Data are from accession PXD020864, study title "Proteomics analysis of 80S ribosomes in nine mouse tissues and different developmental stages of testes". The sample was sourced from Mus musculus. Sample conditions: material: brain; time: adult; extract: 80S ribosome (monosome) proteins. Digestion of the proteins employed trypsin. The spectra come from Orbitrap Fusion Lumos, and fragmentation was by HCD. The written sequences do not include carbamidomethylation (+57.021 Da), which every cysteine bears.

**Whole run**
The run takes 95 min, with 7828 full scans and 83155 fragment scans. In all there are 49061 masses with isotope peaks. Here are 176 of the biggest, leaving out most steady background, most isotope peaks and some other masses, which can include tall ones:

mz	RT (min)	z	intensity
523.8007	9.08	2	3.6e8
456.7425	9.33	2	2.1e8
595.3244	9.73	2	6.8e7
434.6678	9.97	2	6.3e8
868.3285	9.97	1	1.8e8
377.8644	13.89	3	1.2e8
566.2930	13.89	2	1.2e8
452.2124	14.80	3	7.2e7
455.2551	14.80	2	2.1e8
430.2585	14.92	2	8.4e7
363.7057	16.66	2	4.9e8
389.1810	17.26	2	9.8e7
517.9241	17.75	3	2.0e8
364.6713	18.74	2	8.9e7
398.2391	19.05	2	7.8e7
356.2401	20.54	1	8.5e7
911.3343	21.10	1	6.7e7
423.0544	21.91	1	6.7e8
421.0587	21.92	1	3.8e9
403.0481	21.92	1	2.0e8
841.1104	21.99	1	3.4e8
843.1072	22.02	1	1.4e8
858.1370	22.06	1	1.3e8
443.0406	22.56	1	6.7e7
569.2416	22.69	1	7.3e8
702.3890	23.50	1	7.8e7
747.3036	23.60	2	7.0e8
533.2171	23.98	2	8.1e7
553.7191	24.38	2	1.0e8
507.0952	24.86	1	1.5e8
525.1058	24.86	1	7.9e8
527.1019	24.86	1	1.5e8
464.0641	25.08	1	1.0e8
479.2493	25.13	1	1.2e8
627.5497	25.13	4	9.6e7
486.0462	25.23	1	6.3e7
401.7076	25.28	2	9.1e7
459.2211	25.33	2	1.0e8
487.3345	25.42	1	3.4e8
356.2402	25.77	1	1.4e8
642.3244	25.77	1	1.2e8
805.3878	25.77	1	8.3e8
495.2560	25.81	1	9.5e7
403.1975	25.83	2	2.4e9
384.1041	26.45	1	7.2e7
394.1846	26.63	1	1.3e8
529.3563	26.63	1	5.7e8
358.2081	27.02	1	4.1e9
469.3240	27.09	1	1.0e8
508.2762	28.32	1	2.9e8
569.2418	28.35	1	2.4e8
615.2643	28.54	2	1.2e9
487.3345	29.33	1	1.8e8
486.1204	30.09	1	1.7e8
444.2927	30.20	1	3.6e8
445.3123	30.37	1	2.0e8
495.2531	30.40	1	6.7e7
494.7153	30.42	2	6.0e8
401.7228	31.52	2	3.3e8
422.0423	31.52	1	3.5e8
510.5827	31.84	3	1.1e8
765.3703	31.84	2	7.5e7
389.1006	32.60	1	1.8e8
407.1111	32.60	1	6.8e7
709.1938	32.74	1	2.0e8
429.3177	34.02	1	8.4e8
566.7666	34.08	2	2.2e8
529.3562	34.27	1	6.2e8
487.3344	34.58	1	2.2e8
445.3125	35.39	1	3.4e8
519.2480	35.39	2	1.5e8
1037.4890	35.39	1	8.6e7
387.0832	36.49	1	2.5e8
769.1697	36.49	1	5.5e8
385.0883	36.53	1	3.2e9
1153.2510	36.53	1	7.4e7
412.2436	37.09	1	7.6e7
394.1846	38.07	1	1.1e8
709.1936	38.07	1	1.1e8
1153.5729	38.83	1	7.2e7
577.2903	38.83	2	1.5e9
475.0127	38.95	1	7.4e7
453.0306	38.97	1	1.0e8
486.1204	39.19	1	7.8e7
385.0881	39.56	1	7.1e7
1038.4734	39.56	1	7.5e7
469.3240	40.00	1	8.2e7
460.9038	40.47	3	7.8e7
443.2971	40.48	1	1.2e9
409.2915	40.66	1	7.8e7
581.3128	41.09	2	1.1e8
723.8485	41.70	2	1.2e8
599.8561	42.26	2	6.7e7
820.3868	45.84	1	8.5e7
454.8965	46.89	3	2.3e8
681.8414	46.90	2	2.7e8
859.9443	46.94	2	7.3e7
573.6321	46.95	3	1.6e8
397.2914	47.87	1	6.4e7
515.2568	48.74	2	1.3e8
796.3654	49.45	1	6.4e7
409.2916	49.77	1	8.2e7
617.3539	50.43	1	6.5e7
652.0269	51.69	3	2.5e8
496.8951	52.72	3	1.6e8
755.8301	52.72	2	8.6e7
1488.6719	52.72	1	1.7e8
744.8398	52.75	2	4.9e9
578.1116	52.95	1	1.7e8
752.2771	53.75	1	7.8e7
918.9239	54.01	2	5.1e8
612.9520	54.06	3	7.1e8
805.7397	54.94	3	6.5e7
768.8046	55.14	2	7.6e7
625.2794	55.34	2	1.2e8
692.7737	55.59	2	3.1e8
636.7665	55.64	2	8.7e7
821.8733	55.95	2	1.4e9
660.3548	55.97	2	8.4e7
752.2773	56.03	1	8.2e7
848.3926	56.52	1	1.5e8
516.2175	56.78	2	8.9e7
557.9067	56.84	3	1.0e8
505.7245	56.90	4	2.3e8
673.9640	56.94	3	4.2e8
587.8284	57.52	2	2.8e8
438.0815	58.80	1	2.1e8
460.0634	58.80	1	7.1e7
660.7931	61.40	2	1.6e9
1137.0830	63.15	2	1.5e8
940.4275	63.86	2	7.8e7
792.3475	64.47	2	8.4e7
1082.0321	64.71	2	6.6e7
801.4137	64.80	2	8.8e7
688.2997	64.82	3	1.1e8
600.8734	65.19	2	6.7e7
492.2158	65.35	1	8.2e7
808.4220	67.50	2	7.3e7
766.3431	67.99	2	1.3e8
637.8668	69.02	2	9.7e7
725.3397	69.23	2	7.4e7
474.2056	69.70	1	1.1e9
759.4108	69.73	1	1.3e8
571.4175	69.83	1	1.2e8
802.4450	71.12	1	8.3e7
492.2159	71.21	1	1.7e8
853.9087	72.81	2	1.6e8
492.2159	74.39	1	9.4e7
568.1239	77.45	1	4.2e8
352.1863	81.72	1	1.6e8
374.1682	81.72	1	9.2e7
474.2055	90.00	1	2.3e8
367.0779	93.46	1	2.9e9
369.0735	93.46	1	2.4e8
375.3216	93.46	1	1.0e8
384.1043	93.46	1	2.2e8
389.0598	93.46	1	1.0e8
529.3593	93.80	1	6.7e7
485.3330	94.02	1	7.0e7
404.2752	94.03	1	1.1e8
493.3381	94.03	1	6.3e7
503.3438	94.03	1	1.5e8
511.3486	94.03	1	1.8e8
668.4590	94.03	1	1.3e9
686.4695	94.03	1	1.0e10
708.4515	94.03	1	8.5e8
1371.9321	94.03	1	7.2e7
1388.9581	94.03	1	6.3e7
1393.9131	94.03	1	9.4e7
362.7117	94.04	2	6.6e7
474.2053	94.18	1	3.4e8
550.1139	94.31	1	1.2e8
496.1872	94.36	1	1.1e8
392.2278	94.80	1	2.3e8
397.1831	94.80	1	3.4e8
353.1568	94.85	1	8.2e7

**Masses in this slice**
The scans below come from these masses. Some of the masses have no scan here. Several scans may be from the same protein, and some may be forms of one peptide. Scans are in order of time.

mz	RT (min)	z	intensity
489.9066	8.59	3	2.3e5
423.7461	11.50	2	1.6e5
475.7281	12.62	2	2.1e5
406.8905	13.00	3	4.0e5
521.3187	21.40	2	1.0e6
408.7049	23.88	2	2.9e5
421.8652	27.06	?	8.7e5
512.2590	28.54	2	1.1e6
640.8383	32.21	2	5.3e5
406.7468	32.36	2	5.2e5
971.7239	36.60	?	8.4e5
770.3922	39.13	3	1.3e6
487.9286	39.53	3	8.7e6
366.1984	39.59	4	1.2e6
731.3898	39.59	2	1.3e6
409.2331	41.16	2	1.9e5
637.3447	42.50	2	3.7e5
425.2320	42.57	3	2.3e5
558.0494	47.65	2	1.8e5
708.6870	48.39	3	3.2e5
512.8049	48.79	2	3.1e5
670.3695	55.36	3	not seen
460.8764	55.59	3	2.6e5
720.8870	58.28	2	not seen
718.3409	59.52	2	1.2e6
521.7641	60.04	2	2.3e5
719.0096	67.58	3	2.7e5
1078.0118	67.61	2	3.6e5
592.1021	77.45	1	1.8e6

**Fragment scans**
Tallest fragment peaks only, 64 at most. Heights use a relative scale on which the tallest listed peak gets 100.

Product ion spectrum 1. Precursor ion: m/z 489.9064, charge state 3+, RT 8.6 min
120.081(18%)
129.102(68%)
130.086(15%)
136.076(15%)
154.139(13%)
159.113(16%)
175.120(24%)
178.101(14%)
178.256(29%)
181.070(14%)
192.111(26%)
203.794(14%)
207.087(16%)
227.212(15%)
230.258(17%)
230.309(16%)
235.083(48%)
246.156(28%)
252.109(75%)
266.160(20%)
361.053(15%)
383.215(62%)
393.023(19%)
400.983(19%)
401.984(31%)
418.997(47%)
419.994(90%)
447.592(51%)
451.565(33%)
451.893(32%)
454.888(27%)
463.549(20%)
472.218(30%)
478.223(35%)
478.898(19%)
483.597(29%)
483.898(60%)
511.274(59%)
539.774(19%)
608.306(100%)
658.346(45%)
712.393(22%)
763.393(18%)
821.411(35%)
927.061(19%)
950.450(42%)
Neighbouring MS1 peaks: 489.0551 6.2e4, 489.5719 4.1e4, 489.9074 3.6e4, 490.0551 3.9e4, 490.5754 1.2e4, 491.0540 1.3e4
Proposed sequence: NHHKEYFQHAR via the M+1 peak - 99%
Protein: Phytanoyl-CoA hydroxylase-interacting protein (Phyhip, Q8K0S0)
Peaks accounted for: 608.306 = y9++, 252.109 = b2, 383.215 = y3, 483.898 = parent-NH3+++, 511.274 = y4, 235.083 = b2-NH3, 658.346 = y5, 950.450 = y7, 821.411 = y6, 246.156 = y2, 192.111 = y3++, 175.120 = y1, 266.160 = internal HK, 539.774 = y8++, 120.081 = imm. F, 136.076 = imm. Y

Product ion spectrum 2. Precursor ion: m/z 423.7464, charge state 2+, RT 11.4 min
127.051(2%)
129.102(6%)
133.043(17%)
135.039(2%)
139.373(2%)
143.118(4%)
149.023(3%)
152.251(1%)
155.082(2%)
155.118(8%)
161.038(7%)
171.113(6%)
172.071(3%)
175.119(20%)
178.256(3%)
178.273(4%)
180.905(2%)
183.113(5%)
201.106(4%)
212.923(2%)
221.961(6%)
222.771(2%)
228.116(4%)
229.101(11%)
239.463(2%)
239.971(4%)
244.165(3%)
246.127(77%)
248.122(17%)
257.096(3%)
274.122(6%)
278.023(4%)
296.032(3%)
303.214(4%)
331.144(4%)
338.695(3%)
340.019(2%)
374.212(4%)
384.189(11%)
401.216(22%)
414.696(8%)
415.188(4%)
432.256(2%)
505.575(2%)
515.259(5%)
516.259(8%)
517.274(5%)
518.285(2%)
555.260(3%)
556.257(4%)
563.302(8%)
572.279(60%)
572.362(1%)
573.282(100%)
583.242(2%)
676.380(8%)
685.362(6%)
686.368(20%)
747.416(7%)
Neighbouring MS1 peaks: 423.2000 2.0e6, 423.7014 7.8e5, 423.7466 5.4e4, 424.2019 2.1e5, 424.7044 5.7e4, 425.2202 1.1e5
Proposed sequence: VALMEKR - 90%
Protein: RUN domain-containing protein 3A (Rundc3a, O08576)
Peaks accounted for: 175.119 = y1, 563.302 = y4, 676.380 = y5, 747.416 = y6, 171.113 = b2, 143.118 = a2, 374.212 = y6++, 303.214 = y2, 338.695 = y5++, 432.256 = y3
Probably mixed in: CLGNPER/2 at m/z 423.20, with 274.122 = b2, 331.144 = b3, 401.216 = y3, 515.259 = y4, 572.279 = y5, 685.362 = y6

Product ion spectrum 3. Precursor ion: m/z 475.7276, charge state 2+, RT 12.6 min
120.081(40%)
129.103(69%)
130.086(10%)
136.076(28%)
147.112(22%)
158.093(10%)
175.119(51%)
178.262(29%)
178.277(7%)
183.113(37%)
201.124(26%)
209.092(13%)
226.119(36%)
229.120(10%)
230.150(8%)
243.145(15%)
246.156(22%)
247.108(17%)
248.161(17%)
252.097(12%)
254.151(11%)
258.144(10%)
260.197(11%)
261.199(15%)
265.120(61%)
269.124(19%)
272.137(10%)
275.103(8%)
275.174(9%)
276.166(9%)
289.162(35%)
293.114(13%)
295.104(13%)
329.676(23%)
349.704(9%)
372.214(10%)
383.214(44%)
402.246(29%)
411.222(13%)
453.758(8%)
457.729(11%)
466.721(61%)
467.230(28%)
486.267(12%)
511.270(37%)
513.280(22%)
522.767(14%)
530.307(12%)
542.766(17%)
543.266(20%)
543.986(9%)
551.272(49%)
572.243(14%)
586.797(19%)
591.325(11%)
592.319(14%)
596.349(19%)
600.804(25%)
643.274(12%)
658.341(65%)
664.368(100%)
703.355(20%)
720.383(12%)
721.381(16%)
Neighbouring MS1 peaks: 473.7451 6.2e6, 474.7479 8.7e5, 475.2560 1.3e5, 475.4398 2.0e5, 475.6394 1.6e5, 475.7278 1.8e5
Proposed sequence: EYFQHAR - 95%
Protein: Phytanoyl-CoA hydroxylase-interacting protein (Phyhip, Q8K0S0)
Peaks accounted for: 658.341 = y5, 265.120 = a2, 466.721 = parent-H2O++, 175.119 = y1, 383.214 = y3, 120.081 = imm. F, 511.270 = y4, 136.076 = imm. Y, 329.676 = y5++, 246.156 = y2, 293.114 = b2, 158.093 = y1-NH3, 275.103 = b2-H2O

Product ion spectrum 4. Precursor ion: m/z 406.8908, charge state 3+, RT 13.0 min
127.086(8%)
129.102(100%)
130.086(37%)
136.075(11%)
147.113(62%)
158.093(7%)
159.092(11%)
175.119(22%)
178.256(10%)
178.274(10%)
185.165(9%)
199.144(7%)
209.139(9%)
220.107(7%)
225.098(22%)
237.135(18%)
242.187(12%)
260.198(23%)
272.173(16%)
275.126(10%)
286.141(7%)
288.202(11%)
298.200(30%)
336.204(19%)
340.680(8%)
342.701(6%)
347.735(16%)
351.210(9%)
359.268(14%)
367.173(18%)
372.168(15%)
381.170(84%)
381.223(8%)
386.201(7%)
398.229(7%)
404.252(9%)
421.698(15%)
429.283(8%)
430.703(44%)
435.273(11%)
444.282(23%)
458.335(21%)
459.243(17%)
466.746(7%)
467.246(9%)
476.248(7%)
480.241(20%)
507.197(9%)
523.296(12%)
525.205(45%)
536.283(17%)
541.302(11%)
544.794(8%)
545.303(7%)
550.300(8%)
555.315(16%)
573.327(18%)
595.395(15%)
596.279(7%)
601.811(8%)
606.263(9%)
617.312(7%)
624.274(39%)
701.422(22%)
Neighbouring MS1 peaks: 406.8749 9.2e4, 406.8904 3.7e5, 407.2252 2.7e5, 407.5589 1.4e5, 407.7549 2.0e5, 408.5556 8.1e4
Proposed sequence: HSGQDVHVVLK - 99%
Protein: NSFL1 cofactor p47 (Nsfl1c, Q9CZ44)
Peaks accounted for: 129.102 = y1-H2O, 381.170 = b7++, 147.113 = y1, 525.205 = b5, 430.703 = b8++, 624.274 = b6, 130.086 = y1-NH3, 298.200 = y5++, 260.198 = y2, 225.098 = b2, 458.335 = y4, 480.241 = b9++, 336.204 = internal VHV, 237.135 = internal VH, 347.735 = y6++, 595.395 = y5, 372.168 = b7-H2O++, 421.698 = b8-H2O++, 359.268 = y3, 435.273 = internal VHVV, 541.302 = y10++, 209.139 = internal VH-CO, 507.197 = b5-H2O, 606.263 = b6-H2O, 199.144 = internal VV, 596.279 = a6
Probably mixed in: LKEPSIK/2 at m/z 407.75, with 242.187 = b2, 444.282 = y4, 555.315 = b5, 573.327 = y5, 701.422 = y6

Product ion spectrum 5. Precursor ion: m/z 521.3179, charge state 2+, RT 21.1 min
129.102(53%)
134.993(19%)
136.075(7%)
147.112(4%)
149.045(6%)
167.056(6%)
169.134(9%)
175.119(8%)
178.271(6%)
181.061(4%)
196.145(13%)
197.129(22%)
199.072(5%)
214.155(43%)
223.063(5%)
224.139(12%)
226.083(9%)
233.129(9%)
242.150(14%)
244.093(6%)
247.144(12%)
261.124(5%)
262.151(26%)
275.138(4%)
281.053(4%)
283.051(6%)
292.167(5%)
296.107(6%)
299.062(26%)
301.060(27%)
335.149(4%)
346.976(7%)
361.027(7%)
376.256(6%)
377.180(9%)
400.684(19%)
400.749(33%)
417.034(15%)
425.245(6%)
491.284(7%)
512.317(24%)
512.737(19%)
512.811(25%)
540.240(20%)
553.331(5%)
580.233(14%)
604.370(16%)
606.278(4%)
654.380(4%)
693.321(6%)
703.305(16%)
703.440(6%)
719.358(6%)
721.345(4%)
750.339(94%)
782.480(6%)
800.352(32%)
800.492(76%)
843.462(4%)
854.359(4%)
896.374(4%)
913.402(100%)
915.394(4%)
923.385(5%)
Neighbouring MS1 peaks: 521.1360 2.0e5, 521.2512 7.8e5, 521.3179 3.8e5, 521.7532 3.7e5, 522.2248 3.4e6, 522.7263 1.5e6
Proposed sequence: QLPVLDKTK - 99%
Protein: Microtubule-associated protein 1 light chain 3 beta (Map1lc3b, Q9CQV6) (or a close relative)
Peaks accounted for: 800.492 = y7, 129.102 = y1-H2O, 214.155 = a2, 400.749 = y7++, 512.811 = parent-NH3++, 512.317 = parent-H2O++, 604.370 = y5, 242.150 = b2, 224.139 = b2-H2O, 491.284 = y4, 782.480 = y7-H2O, 376.256 = y3, 703.440 = y6, 654.380 = internal PVLDKT, 147.112 = y1
Probably mixed in: KYGLNMCR/2 at m/z 521.25, with 175.119 = y1, 292.167 = b2, 335.149 = y2, 580.233 = y4, 693.321 = y5, 750.339 = y6, 913.402 = y7

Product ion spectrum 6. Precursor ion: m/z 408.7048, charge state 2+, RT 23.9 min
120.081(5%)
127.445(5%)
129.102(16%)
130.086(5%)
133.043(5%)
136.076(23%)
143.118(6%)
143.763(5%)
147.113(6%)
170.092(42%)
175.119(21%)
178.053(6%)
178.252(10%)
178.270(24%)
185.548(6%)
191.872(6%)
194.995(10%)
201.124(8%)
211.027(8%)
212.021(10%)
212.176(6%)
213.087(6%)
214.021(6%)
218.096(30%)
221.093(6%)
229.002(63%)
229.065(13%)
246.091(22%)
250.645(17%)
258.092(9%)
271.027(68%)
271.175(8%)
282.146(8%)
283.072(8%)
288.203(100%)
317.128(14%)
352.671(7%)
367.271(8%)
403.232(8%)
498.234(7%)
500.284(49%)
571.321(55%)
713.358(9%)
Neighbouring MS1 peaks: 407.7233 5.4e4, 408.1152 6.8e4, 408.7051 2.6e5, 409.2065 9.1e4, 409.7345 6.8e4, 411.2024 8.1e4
Proposed sequence: NMAPDLR - 99%
Protein: Alpha-adducin (Add1, Q9QYC0)
Peaks accounted for: 288.203 = y2, 571.321 = y5, 500.284 = y4, 218.096 = a2, 246.091 = b2, 175.119 = y1, 250.645 = y4++, 317.128 = b3, 229.065 = b2-NH3, 403.232 = y3, 271.175 = y2-NH3, 213.087 = internal PD

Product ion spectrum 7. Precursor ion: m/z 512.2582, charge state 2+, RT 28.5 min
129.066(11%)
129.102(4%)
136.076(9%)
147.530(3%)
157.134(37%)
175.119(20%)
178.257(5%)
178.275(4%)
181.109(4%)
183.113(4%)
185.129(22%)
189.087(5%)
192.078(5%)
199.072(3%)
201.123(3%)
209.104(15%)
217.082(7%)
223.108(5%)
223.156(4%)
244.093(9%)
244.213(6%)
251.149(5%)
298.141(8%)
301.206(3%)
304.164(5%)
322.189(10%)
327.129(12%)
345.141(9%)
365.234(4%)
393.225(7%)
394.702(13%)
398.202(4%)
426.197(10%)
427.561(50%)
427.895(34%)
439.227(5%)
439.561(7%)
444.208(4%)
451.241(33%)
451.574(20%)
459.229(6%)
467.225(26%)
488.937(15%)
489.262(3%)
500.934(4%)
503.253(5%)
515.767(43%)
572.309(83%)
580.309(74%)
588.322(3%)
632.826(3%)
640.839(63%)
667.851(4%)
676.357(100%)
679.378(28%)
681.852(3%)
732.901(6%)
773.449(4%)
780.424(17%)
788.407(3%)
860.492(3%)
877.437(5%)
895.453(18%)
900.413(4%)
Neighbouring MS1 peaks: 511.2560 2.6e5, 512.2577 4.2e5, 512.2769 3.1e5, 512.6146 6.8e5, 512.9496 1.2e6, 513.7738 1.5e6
Proposed sequence: GADTVIYER - 99%
Protein: Phospholipid-transporting ATPase IA (Atp8a1, P70704) (or a close relative)
Peaks accounted for: 580.309 = y4, 679.378 = y5, 467.225 = y3, 175.119 = y1, 895.453 = y7, 780.424 = y6, 327.129 = b4-H2O, 129.066 = b2, 426.197 = b5-H2O, 345.141 = b4, 244.093 = b3, 136.076 = imm. Y, 304.164 = y2, 503.253 = parent-H2O++, 439.227 = y7-H2O++, 877.437 = y7-H2O, 444.208 = b5

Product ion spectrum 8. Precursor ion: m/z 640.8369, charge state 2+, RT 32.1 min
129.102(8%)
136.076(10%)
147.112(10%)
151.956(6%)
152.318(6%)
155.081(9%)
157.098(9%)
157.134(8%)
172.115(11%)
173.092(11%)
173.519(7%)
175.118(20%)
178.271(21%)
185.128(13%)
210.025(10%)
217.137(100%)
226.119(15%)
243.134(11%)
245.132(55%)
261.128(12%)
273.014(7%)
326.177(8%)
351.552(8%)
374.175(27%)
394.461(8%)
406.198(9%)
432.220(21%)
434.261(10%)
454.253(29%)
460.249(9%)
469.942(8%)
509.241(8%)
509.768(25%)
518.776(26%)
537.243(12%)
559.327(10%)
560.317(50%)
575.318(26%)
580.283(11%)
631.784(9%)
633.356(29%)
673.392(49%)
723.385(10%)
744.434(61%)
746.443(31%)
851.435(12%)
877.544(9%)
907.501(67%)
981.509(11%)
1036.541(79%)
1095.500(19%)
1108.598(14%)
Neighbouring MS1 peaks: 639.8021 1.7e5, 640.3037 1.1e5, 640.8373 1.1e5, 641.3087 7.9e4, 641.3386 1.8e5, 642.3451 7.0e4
Proposed sequence: MLEYALKQER - 99%
Protein: Striatin (Strn, O55106) (or a close relative)
Peaks accounted for: 217.137 = a2, 1036.541 = y8, 907.501 = y7, 744.434 = y6, 245.132 = b2, 560.317 = y4, 673.392 = y5, 454.253 = y7++, 374.175 = b3, 518.776 = y8++, 575.318 = y9++, 509.768 = y8-H2O++, 432.220 = y3, 175.118 = y1, 185.128 = internal AL, 537.243 = b4, 243.134 = internal LE, 136.076 = imm. Y, 406.198 = internal LEY, 509.241 = a4, 157.134 = internal AL-CO

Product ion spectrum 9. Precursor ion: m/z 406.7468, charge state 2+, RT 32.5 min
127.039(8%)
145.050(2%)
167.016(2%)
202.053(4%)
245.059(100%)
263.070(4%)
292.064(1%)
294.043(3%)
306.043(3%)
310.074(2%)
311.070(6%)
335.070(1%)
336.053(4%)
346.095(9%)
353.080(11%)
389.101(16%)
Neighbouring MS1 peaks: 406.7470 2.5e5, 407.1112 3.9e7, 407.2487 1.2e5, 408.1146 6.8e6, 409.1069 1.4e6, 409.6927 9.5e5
Proposed sequence: QLPVLDK - 60%
Protein: Microtubule-associated protein 1 light chain 3 beta (Map1lc3b, Q9CQV6) (or a close relative), if the peptide is right
Peaks accounted for: none made

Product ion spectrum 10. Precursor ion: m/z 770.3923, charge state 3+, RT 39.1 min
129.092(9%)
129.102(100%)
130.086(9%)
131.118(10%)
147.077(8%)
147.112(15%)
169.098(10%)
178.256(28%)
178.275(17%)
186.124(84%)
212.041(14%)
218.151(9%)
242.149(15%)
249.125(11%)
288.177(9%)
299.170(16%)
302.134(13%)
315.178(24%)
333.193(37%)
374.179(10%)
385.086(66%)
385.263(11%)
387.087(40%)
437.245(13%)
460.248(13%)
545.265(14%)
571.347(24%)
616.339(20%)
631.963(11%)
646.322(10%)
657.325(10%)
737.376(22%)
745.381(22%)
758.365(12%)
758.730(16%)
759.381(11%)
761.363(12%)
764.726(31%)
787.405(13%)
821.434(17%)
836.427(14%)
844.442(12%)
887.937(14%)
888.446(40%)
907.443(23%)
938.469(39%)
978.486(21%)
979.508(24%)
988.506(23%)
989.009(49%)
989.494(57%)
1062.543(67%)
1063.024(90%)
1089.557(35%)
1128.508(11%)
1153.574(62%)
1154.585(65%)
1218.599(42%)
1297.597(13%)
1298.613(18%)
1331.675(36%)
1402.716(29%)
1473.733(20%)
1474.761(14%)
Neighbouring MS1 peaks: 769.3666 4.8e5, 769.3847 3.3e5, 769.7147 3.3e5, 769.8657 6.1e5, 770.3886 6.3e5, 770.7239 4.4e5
Proposed sequence: GKFTTSDVAAIETDKEGVQNAK - 99%
Protein: Hexokinase-1 (Hk1, P17710)
Peaks accounted for: 129.102 = y1-H2O, 186.124 = b2, 1062.543 = y20++, 989.494 = b19++, 989.009 = y19++, 1218.599 = y11, 938.469 = y18++, 333.193 = b3, 1331.675 = y12, 1089.557 = y10, 764.726 = parent-NH3+++, 1402.716 = y13, 315.178 = b3-H2O, 988.506 = y9, 907.443 = b9, 737.376 = y14++, 745.381 = y7, 978.486 = b10, 616.339 = y6, 1473.733 = y14, 147.112 = y1, 242.149 = internal VAA, 887.937 = y17++, 836.427 = b8, 302.134 = internal SDV, 460.248 = y4, 437.245 = y8++, 844.442 = y16++, 249.125 = internal FT, 169.098 = b2-NH3, 218.151 = y2, 130.086 = y1-NH3

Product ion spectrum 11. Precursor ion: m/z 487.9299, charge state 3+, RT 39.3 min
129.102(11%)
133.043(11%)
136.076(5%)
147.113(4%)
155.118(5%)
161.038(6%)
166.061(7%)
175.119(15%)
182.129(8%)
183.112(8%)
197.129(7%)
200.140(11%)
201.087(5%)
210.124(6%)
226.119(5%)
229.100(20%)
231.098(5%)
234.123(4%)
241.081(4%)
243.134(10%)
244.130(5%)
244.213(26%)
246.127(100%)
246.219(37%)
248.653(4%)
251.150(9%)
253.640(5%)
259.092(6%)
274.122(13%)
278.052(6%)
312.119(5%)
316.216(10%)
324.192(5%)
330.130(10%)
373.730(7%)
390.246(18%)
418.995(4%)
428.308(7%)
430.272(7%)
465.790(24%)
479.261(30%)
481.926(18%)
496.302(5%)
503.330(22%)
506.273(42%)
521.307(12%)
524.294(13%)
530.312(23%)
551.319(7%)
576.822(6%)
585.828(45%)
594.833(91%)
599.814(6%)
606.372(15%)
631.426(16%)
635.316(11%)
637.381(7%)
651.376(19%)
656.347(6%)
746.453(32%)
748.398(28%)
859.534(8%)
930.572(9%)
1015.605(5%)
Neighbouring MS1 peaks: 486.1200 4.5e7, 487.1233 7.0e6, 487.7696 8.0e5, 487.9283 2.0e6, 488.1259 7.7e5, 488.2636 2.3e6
Proposed sequence: CIEEAIDKLSKR - 99%
Protein: Glutamine synthetase (Glul, P15105)
Peaks accounted for: 246.127 = a2, 594.833 = y10++, 585.828 = y10-H2O++, 746.453 = y6, 465.790 = y8++, 530.312 = y9++, 503.330 = y4, 651.376 = y11++, 481.926 = parent-H2O+++, 390.246 = y3, 631.426 = y5, 175.119 = y1, 274.122 = b2, 521.307 = y9-H2O++, 133.043 = a1, 330.130 = internal EEA, 243.134 = internal IE, 316.216 = y5++, 930.572 = y8, 859.534 = y7, 430.272 = y7++, 373.730 = y6++, 259.092 = internal EE, 231.098 = internal EE-CO, 201.087 = internal EA, 244.130 = internal DK, 312.119 = internal EEA-H2O, 241.081 = internal EE-H2O

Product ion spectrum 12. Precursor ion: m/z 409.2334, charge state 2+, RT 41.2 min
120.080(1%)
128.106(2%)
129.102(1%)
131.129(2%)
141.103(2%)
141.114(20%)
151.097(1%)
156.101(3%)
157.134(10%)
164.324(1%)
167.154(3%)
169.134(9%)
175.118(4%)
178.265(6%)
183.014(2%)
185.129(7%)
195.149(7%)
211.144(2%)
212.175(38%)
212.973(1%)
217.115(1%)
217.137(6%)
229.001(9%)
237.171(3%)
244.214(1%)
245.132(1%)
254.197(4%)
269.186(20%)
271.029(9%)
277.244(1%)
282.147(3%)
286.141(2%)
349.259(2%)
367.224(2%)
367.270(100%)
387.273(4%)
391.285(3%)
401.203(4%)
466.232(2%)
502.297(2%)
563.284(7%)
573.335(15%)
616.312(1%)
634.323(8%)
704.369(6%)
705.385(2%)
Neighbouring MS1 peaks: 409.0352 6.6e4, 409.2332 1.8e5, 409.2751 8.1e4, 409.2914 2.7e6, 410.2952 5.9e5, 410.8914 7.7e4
Proposed sequence: LMADVLR - 90%
Protein: Inositol-trisphosphate 3-kinase A (Itpka, Q8R071)
Peaks accounted for: 573.335 = y5, 217.137 = a2, 704.369 = y6, 387.273 = y3, 175.118 = y1, 502.297 = y4, 245.132 = b2

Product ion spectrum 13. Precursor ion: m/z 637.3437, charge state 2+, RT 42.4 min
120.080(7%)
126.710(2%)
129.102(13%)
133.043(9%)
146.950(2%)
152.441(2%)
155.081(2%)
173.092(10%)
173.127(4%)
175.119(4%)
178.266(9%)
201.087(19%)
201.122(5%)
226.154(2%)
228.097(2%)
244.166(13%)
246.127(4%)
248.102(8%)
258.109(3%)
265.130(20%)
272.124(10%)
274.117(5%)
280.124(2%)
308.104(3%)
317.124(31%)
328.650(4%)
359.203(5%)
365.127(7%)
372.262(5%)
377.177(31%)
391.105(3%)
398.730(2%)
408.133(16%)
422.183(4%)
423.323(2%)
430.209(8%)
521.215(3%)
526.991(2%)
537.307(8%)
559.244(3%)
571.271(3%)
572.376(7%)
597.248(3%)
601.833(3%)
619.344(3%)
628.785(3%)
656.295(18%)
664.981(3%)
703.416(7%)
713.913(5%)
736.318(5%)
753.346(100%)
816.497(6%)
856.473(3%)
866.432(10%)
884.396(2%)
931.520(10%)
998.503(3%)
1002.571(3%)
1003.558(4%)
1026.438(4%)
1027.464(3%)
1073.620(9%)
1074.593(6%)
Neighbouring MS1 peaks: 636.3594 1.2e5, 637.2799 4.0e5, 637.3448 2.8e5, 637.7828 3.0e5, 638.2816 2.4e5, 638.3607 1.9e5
Proposed sequence: AEAADLMSLKPK - 99%
Protein: Peroxiredoxin-like 2A (Prxl2a, Q9CYH2)
Peaks accounted for: 201.087 = b2, 129.102 = y1-H2O, 244.166 = y2, 173.092 = a2, 272.124 = b3, 931.520 = y8, 1073.620 = y10, 537.307 = y10++, 572.376 = y5, 703.416 = y6, 816.497 = y7, 372.262 = y3, 1002.571 = y9, 258.109 = internal AAD, 571.271 = b6, 601.833 = y11++, 226.154 = y2-H2O

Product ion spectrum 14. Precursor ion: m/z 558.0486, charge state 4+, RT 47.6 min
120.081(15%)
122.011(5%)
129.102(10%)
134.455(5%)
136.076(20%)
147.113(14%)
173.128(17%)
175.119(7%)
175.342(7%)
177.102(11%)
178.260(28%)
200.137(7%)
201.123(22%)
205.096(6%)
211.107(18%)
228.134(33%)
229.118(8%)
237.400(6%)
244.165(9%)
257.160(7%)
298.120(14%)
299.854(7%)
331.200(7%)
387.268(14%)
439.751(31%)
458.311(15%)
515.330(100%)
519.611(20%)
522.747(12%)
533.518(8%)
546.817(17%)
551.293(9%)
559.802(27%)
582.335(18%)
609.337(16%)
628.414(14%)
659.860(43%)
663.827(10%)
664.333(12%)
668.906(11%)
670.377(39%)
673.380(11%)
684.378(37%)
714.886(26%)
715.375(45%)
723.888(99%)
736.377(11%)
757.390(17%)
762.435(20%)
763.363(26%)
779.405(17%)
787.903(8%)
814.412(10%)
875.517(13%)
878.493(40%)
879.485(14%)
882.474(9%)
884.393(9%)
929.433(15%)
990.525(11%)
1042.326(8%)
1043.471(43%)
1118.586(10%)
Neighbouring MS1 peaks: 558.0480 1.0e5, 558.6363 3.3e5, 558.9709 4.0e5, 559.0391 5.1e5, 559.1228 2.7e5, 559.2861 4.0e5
Proposed sequence: DIDKQYVGFATLPNQVHRK - 99%
Protein: Septin-5 (Septin5, Q9Z2Q6)
Peaks accounted for: 878.493 = y7, 684.378 = y12++, 439.751 = y7++, 763.363 = b6, 201.123 = a2, 136.076 = imm. Y, 582.335 = y10++, 211.107 = b2-H2O, 546.817 = y9++, 120.081 = imm. F, 147.113 = y1, 129.102 = y1-H2O, 229.118 = b2, 331.200 = y8+++
Probably mixed in: SLERAEAGDNLGALVR/3 at m/z 557.63, with 175.119 = y1, 458.311 = y4, 515.330 = y5, 628.414 = y6, 929.433 = b9, 1043.471 = b10

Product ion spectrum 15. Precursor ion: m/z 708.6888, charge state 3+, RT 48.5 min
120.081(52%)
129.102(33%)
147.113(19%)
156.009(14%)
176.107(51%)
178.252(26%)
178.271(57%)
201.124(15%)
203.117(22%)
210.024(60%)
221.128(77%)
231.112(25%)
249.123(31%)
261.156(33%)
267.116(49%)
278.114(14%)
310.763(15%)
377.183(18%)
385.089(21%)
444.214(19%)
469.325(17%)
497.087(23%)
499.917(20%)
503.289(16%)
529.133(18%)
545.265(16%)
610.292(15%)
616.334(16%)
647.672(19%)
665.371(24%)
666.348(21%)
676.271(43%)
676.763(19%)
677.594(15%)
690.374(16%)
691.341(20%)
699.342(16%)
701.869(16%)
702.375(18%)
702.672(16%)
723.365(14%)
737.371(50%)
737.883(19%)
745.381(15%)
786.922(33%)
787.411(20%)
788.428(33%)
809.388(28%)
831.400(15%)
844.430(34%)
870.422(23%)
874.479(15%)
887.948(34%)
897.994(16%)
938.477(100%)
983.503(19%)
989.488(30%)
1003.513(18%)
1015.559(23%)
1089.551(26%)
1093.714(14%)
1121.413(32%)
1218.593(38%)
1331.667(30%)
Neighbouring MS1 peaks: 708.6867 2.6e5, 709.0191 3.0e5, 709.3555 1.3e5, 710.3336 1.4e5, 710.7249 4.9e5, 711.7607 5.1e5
Against scan 10, this peptide measures about 185.11 Da lighter. Shared peaks include scan 10's y7, y10, y11, y12, y14++, y16++, y17++ and y18++.
Proposed sequence: FTTSDVAAIETDKEGVQNAK - 99%
Protein: Hexokinase-1 (Hk1, P17710)
Peaks accounted for: 938.477 = y18++, 221.128 = a2, 120.081 = imm. F, 737.371 = y14++, 1218.593 = y11, 844.430 = y16++, 887.948 = y17++, 786.922 = y15++, 129.102 = y1-H2O, 249.123 = b2, 989.488 = b19++, 1331.667 = y12, 1089.551 = y10, 231.112 = b2-H2O, 666.348 = y12++, 147.113 = y1, 702.375 = y13++ iso1, 702.672 = parent-H2O+++, 701.869 = y13++, 616.334 = y6, 201.124 = y2-NH3, 745.381 = y7

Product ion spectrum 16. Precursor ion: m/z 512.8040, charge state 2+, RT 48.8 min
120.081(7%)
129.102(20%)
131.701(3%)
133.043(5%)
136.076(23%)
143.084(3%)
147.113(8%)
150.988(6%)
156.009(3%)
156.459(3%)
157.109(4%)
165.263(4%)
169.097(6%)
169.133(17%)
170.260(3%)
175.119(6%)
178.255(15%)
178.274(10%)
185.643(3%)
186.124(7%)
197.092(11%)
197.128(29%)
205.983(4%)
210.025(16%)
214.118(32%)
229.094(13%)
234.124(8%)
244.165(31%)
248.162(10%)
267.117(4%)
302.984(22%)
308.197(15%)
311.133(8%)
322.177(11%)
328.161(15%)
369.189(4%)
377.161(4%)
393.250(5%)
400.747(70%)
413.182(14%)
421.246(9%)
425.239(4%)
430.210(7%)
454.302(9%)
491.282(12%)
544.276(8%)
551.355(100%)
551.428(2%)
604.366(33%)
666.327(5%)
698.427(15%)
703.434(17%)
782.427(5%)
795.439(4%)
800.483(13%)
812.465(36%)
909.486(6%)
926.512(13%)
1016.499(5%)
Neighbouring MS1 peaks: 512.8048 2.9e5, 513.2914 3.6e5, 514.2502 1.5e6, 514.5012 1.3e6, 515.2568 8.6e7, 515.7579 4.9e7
Against scan 5, the neutral mass is about 17.03 Da lighter. The peaks in common include that scan's y1, y4, y5, y6, y7 and y7++.
Proposed sequence: [Gln->pyro-Glu]-QLPVLDKTK - 99%
Protein: Microtubule-associated protein 1 light chain 3 beta (Map1lc3b, Q9CQV6) (or a close relative)
Peaks accounted for: 400.747 = y7++, 604.366 = y5, 197.128 = a2, 129.102 = y1-H2O, 703.434 = y6, 800.483 = y7, 491.282 = y4, 322.177 = b3, 248.162 = y2, 421.246 = b4, 147.113 = y1, 393.250 = a4, 425.239 = internal PVLD
Probably mixed in: VNNFPPLPK/2 at m/z 513.29, with 214.118 = b2, 244.165 = y2, 328.161 = b3, 454.302 = y4, 551.355 = y5, 698.427 = y6, 812.465 = y7, 926.512 = y8

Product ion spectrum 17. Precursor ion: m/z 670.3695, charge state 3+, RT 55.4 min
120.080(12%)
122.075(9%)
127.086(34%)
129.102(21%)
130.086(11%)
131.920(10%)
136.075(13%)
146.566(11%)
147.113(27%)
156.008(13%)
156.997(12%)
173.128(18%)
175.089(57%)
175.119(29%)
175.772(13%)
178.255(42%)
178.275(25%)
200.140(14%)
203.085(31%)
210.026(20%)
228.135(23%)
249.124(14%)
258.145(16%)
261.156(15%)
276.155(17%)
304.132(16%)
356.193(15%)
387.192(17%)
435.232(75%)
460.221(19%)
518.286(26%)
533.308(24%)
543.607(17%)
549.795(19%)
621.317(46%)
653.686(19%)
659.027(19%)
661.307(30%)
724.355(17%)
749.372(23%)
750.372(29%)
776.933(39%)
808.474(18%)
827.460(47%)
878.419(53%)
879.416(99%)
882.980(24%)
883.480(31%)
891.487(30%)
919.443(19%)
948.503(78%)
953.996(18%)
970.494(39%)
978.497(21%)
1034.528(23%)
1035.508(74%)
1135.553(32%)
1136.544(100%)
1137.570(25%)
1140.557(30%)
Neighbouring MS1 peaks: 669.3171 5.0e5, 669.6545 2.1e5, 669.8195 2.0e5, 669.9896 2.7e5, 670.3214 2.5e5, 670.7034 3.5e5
Proposed sequence: INQTVEILKHTVDIEEK - 99%
Protein: Septin-5 (Septin5, Q9Z2Q6)
Peaks accounted for: 948.503 = y16++, 827.460 = y14++, 776.933 = y13++, 970.494 = y8, 883.480 = y15-NH3++ iso1, 891.487 = y15++, 147.113 = y1, 518.286 = y4, 882.980 = y15-NH3++, 228.135 = b2, 129.102 = y1-H2O, 549.795 = y9++, 276.155 = y2, 387.192 = y3-H2O, 258.145 = y2-H2O, 356.193 = b3, 200.140 = a2, 130.086 = y1-NH3
Probably mixed in: AMTGVEQWPYR/2 at m/z 669.32, with 175.119 = y1, 203.085 = b2, 304.132 = b3, 435.232 = y3, 460.221 = b5, 621.317 = y4, 749.372 = y5, 878.419 = y6, 1135.553 = y9

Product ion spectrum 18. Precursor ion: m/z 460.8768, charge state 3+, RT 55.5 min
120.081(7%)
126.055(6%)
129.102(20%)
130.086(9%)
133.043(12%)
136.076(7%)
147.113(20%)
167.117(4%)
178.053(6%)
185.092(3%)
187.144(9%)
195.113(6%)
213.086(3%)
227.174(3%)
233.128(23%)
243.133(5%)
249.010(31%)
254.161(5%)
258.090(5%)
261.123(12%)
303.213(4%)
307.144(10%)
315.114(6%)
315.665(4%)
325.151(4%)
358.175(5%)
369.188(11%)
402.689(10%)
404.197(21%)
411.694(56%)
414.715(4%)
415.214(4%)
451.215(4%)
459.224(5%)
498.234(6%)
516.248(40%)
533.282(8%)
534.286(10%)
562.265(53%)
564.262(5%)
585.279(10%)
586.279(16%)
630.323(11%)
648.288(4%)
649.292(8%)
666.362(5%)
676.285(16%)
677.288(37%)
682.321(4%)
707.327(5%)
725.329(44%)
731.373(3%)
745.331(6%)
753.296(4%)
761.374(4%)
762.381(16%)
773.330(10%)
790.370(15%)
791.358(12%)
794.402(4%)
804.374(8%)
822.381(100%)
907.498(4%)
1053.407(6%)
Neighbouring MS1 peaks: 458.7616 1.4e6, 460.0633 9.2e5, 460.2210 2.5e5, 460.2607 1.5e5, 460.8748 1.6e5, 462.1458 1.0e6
Proposed sequence: EVLEDFAEDGEK - 90%
Protein: Dynamin-like GTPase OPA1, mitochondrial (Opa1, P58281)
Peaks accounted for: 147.113 = y1, 129.102 = y1-H2O, 586.279 = b5, 130.086 = y1-NH3, 804.374 = b7, 120.081 = imm. F, 648.288 = y6

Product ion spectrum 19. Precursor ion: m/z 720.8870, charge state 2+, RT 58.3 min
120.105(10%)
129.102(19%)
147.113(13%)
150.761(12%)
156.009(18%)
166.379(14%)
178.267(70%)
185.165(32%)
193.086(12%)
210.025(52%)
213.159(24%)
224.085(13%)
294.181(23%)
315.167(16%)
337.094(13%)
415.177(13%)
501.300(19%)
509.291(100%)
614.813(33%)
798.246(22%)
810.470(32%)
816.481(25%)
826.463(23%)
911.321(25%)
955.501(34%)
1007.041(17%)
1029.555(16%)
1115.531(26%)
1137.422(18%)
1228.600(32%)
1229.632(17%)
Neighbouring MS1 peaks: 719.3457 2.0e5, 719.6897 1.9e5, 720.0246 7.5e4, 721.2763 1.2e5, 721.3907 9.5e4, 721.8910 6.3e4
Proposed sequence: LVLCEVFKYNR - 90%
Protein: Glutamine synthetase (Glul, P15105)
Peaks accounted for: 955.501 = y7, 614.813 = y9++, 1228.600 = y9, 185.165 = a2, 1115.531 = y8, 213.159 = b2, 826.463 = y6

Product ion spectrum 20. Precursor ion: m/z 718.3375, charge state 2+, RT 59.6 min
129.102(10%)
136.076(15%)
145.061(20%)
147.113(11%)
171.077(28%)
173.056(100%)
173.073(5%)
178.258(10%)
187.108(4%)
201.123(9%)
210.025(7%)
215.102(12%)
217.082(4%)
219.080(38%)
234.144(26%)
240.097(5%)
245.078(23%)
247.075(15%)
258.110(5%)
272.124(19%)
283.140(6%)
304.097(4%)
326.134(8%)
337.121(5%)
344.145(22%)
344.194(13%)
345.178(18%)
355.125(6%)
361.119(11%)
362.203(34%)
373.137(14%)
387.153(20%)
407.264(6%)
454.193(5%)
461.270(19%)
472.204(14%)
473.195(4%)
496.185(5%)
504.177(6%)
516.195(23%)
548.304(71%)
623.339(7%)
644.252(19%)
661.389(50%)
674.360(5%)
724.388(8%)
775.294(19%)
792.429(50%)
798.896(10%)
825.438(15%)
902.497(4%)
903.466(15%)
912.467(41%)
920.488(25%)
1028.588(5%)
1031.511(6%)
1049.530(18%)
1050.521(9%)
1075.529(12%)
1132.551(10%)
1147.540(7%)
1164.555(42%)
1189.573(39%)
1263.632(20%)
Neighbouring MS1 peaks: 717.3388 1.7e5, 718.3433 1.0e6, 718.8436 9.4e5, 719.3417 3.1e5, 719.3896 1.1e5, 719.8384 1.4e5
Proposed sequence: [Carbamyl]-EVDEQMLSVQSK - 90%
Protein: Tubulin beta-4A chain (Tubb4a, Q9D6F9)
Peaks accounted for: 173.056 = b1, 548.304 = y5, 792.429 = y7, 661.389 = y6, 1164.555 = y10, 362.203 = y3, 234.144 = y2, 920.488 = y8, 245.078 = internal DE, 516.195 = b4, 344.145 = internal VDE, 145.061 = a1, 387.153 = b3, 1263.632 = y11, 461.270 = y4, 272.124 = b2, 775.294 = b6, 644.252 = b5, 1049.530 = y9, 345.178 = y3-NH3, 903.466 = y8-NH3, 373.137 = internal DEQ, 472.204 = internal VDEQ, 344.194 = y3-H2O, 215.102 = internal VD, 147.113 = y1, 129.102 = y1-H2O, 201.123 = internal LS, 326.134 = internal VDE-H2O, 1147.540 = y10-NH3, 504.177 = internal DEQM, 1031.511 = y9-H2O, 355.125 = internal DEQ-H2O, 258.110 = internal EQ, 240.097 = internal EQ-H2O, 187.108 = internal SV, 217.082 = internal DE-CO

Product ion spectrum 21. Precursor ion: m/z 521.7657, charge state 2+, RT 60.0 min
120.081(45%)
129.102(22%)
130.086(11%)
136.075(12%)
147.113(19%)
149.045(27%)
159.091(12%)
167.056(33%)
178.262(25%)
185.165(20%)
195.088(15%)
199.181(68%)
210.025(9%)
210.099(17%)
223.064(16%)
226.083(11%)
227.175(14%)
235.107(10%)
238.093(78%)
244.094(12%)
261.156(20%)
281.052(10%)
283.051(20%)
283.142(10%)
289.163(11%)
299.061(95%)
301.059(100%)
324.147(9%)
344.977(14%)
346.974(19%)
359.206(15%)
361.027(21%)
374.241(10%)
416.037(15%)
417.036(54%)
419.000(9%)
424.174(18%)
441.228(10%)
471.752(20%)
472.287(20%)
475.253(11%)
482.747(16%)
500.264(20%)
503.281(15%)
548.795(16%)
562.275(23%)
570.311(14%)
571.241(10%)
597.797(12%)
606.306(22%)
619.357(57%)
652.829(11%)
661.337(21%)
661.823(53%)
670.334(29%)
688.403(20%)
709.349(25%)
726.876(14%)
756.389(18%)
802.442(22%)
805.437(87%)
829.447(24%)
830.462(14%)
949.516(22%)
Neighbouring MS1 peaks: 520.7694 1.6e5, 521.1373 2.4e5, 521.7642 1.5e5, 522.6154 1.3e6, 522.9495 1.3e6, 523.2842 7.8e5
Proposed sequence: [Carbamyl]-GHWFLSPR - 85%
Protein: Phytanoyl-CoA hydroxylase-interacting protein (Phyhip, Q8K0S0) (or a close relative)
Peaks accounted for: 805.437 = y6, 238.093 = b2, 619.357 = y5, 120.081 = imm. F, 471.752 = y7++, 472.287 = y4, 424.174 = b3, 210.099 = a2, 359.206 = y3, 159.091 = imm. W, 571.241 = b4

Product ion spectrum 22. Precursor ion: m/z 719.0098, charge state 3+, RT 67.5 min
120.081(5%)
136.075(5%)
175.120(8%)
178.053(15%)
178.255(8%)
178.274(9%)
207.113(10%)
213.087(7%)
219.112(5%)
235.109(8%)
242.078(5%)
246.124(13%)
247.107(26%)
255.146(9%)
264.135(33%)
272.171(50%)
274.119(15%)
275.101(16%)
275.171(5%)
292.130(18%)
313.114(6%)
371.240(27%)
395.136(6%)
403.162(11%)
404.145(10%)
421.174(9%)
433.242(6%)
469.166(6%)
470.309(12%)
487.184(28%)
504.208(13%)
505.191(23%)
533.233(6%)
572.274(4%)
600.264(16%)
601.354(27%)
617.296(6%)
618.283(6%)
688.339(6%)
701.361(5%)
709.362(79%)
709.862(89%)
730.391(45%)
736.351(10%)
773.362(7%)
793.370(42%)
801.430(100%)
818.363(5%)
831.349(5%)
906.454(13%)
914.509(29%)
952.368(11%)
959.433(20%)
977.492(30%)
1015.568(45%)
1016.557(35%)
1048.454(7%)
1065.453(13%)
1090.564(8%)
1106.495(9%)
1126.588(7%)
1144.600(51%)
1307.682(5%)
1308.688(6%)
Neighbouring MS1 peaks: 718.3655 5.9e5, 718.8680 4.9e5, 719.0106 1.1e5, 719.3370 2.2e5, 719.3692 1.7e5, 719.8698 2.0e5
Proposed sequence: SFCSMAGPNLIAIGSSESAQK - 90%
Protein: N(G),N(G)-dimethylarginine dimethylaminohydrolase 1 (Ddah1, Q9CWS0)
Peaks accounted for: 793.370 = y8, 977.492 = y10, 906.454 = y9, 1065.453 = b10, 952.368 = b9, 207.113 = a2, 736.351 = y7, 235.109 = b2, 395.136 = b3, 433.242 = y4, 120.081 = imm. F, 275.171 = y2
Probably mixed in: QYETLAEMVVPR/2 at m/z 718.36, with 175.120 = y1, 272.171 = y2, 292.130 = b2, 371.240 = y3, 421.174 = b3, 470.309 = y4, 601.354 = y5, 730.391 = y6, 801.430 = y7, 914.509 = y8, 1015.568 = y9, 1144.600 = y10

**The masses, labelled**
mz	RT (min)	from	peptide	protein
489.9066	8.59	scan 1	NHHKEYFQHAR via the M+1 peak	Phyhip
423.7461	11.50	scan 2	VALMEKR	Rundc3a
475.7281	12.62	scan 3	EYFQHAR	Phyhip
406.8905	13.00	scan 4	HSGQDVHVVLK	Nsfl1c
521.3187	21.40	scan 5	QLPVLDKTK	Map1lc3b (or a close relative)
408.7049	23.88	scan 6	NMAPDLR	Add1
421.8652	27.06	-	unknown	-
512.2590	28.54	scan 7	GADTVIYER	Atp8a1 (or a close relative)
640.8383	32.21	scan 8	MLEYALKQER	Strn (or a close relative)
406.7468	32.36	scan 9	QLPVLDK (uncertain)	Map1lc3b (or a close relative), if the peptide is right
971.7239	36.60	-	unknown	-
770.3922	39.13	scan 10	GKFTTSDVAAIETDKEGVQNAK	Hk1
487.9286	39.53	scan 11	CIEEAIDKLSKR	Glul
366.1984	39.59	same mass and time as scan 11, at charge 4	CIEEAIDKLSKR	Glul
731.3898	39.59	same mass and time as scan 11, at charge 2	CIEEAIDKLSKR	Glul
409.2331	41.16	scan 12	LMADVLR	Itpka
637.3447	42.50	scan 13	AEAADLMSLKPK	Prxl2a
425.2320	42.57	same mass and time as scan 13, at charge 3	AEAADLMSLKPK	Prxl2a
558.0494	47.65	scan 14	DIDKQYVGFATLPNQVHRK	Septin5
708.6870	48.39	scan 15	FTTSDVAAIETDKEGVQNAK	Hk1
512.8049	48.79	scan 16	[Gln->pyro-Glu]-QLPVLDKTK	Map1lc3b (or a close relative)
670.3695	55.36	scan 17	INQTVEILKHTVDIEEK	Septin5
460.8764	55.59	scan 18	EVLEDFAEDGEK	Opa1
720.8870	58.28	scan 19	LVLCEVFKYNR	Glul
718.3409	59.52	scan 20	[Carbamyl]-EVDEQMLSVQSK	Tubb4a
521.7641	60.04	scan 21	[Carbamyl]-GHWFLSPR	Phyhip (or a close relative)
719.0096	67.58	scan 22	SFCSMAGPNLIAIGSSESAQK	Ddah1
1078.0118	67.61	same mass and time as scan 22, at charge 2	SFCSMAGPNLIAIGSSESAQK	Ddah1
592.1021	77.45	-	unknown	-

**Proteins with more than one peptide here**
- Scans 1, 3 and 21: 3 peptides of Phytanoyl-CoA hydroxylase-interacting protein (Phyhip, Q8K0S0). These scans cover residues 74-81 and 143-153 of its 330 residues. 1 of the peptides could also come from a close relative.
- Scans 10 and 15: 2 peptides of Hexokinase-1 (Hk1, P17710). These scans cover residues 388-409 of its 974 residues.
- Scans 11 and 19: 2 peptides of Glutamine synthetase (Glul, P15105). These scans cover residues 96-106 and 269-280 of its 373 residues.
- Scans 14 and 17: 2 peptides of Septin-5 (Septin5, Q9Z2Q6). These scans cover residues 19-37 and 82-98 of its 369 residues.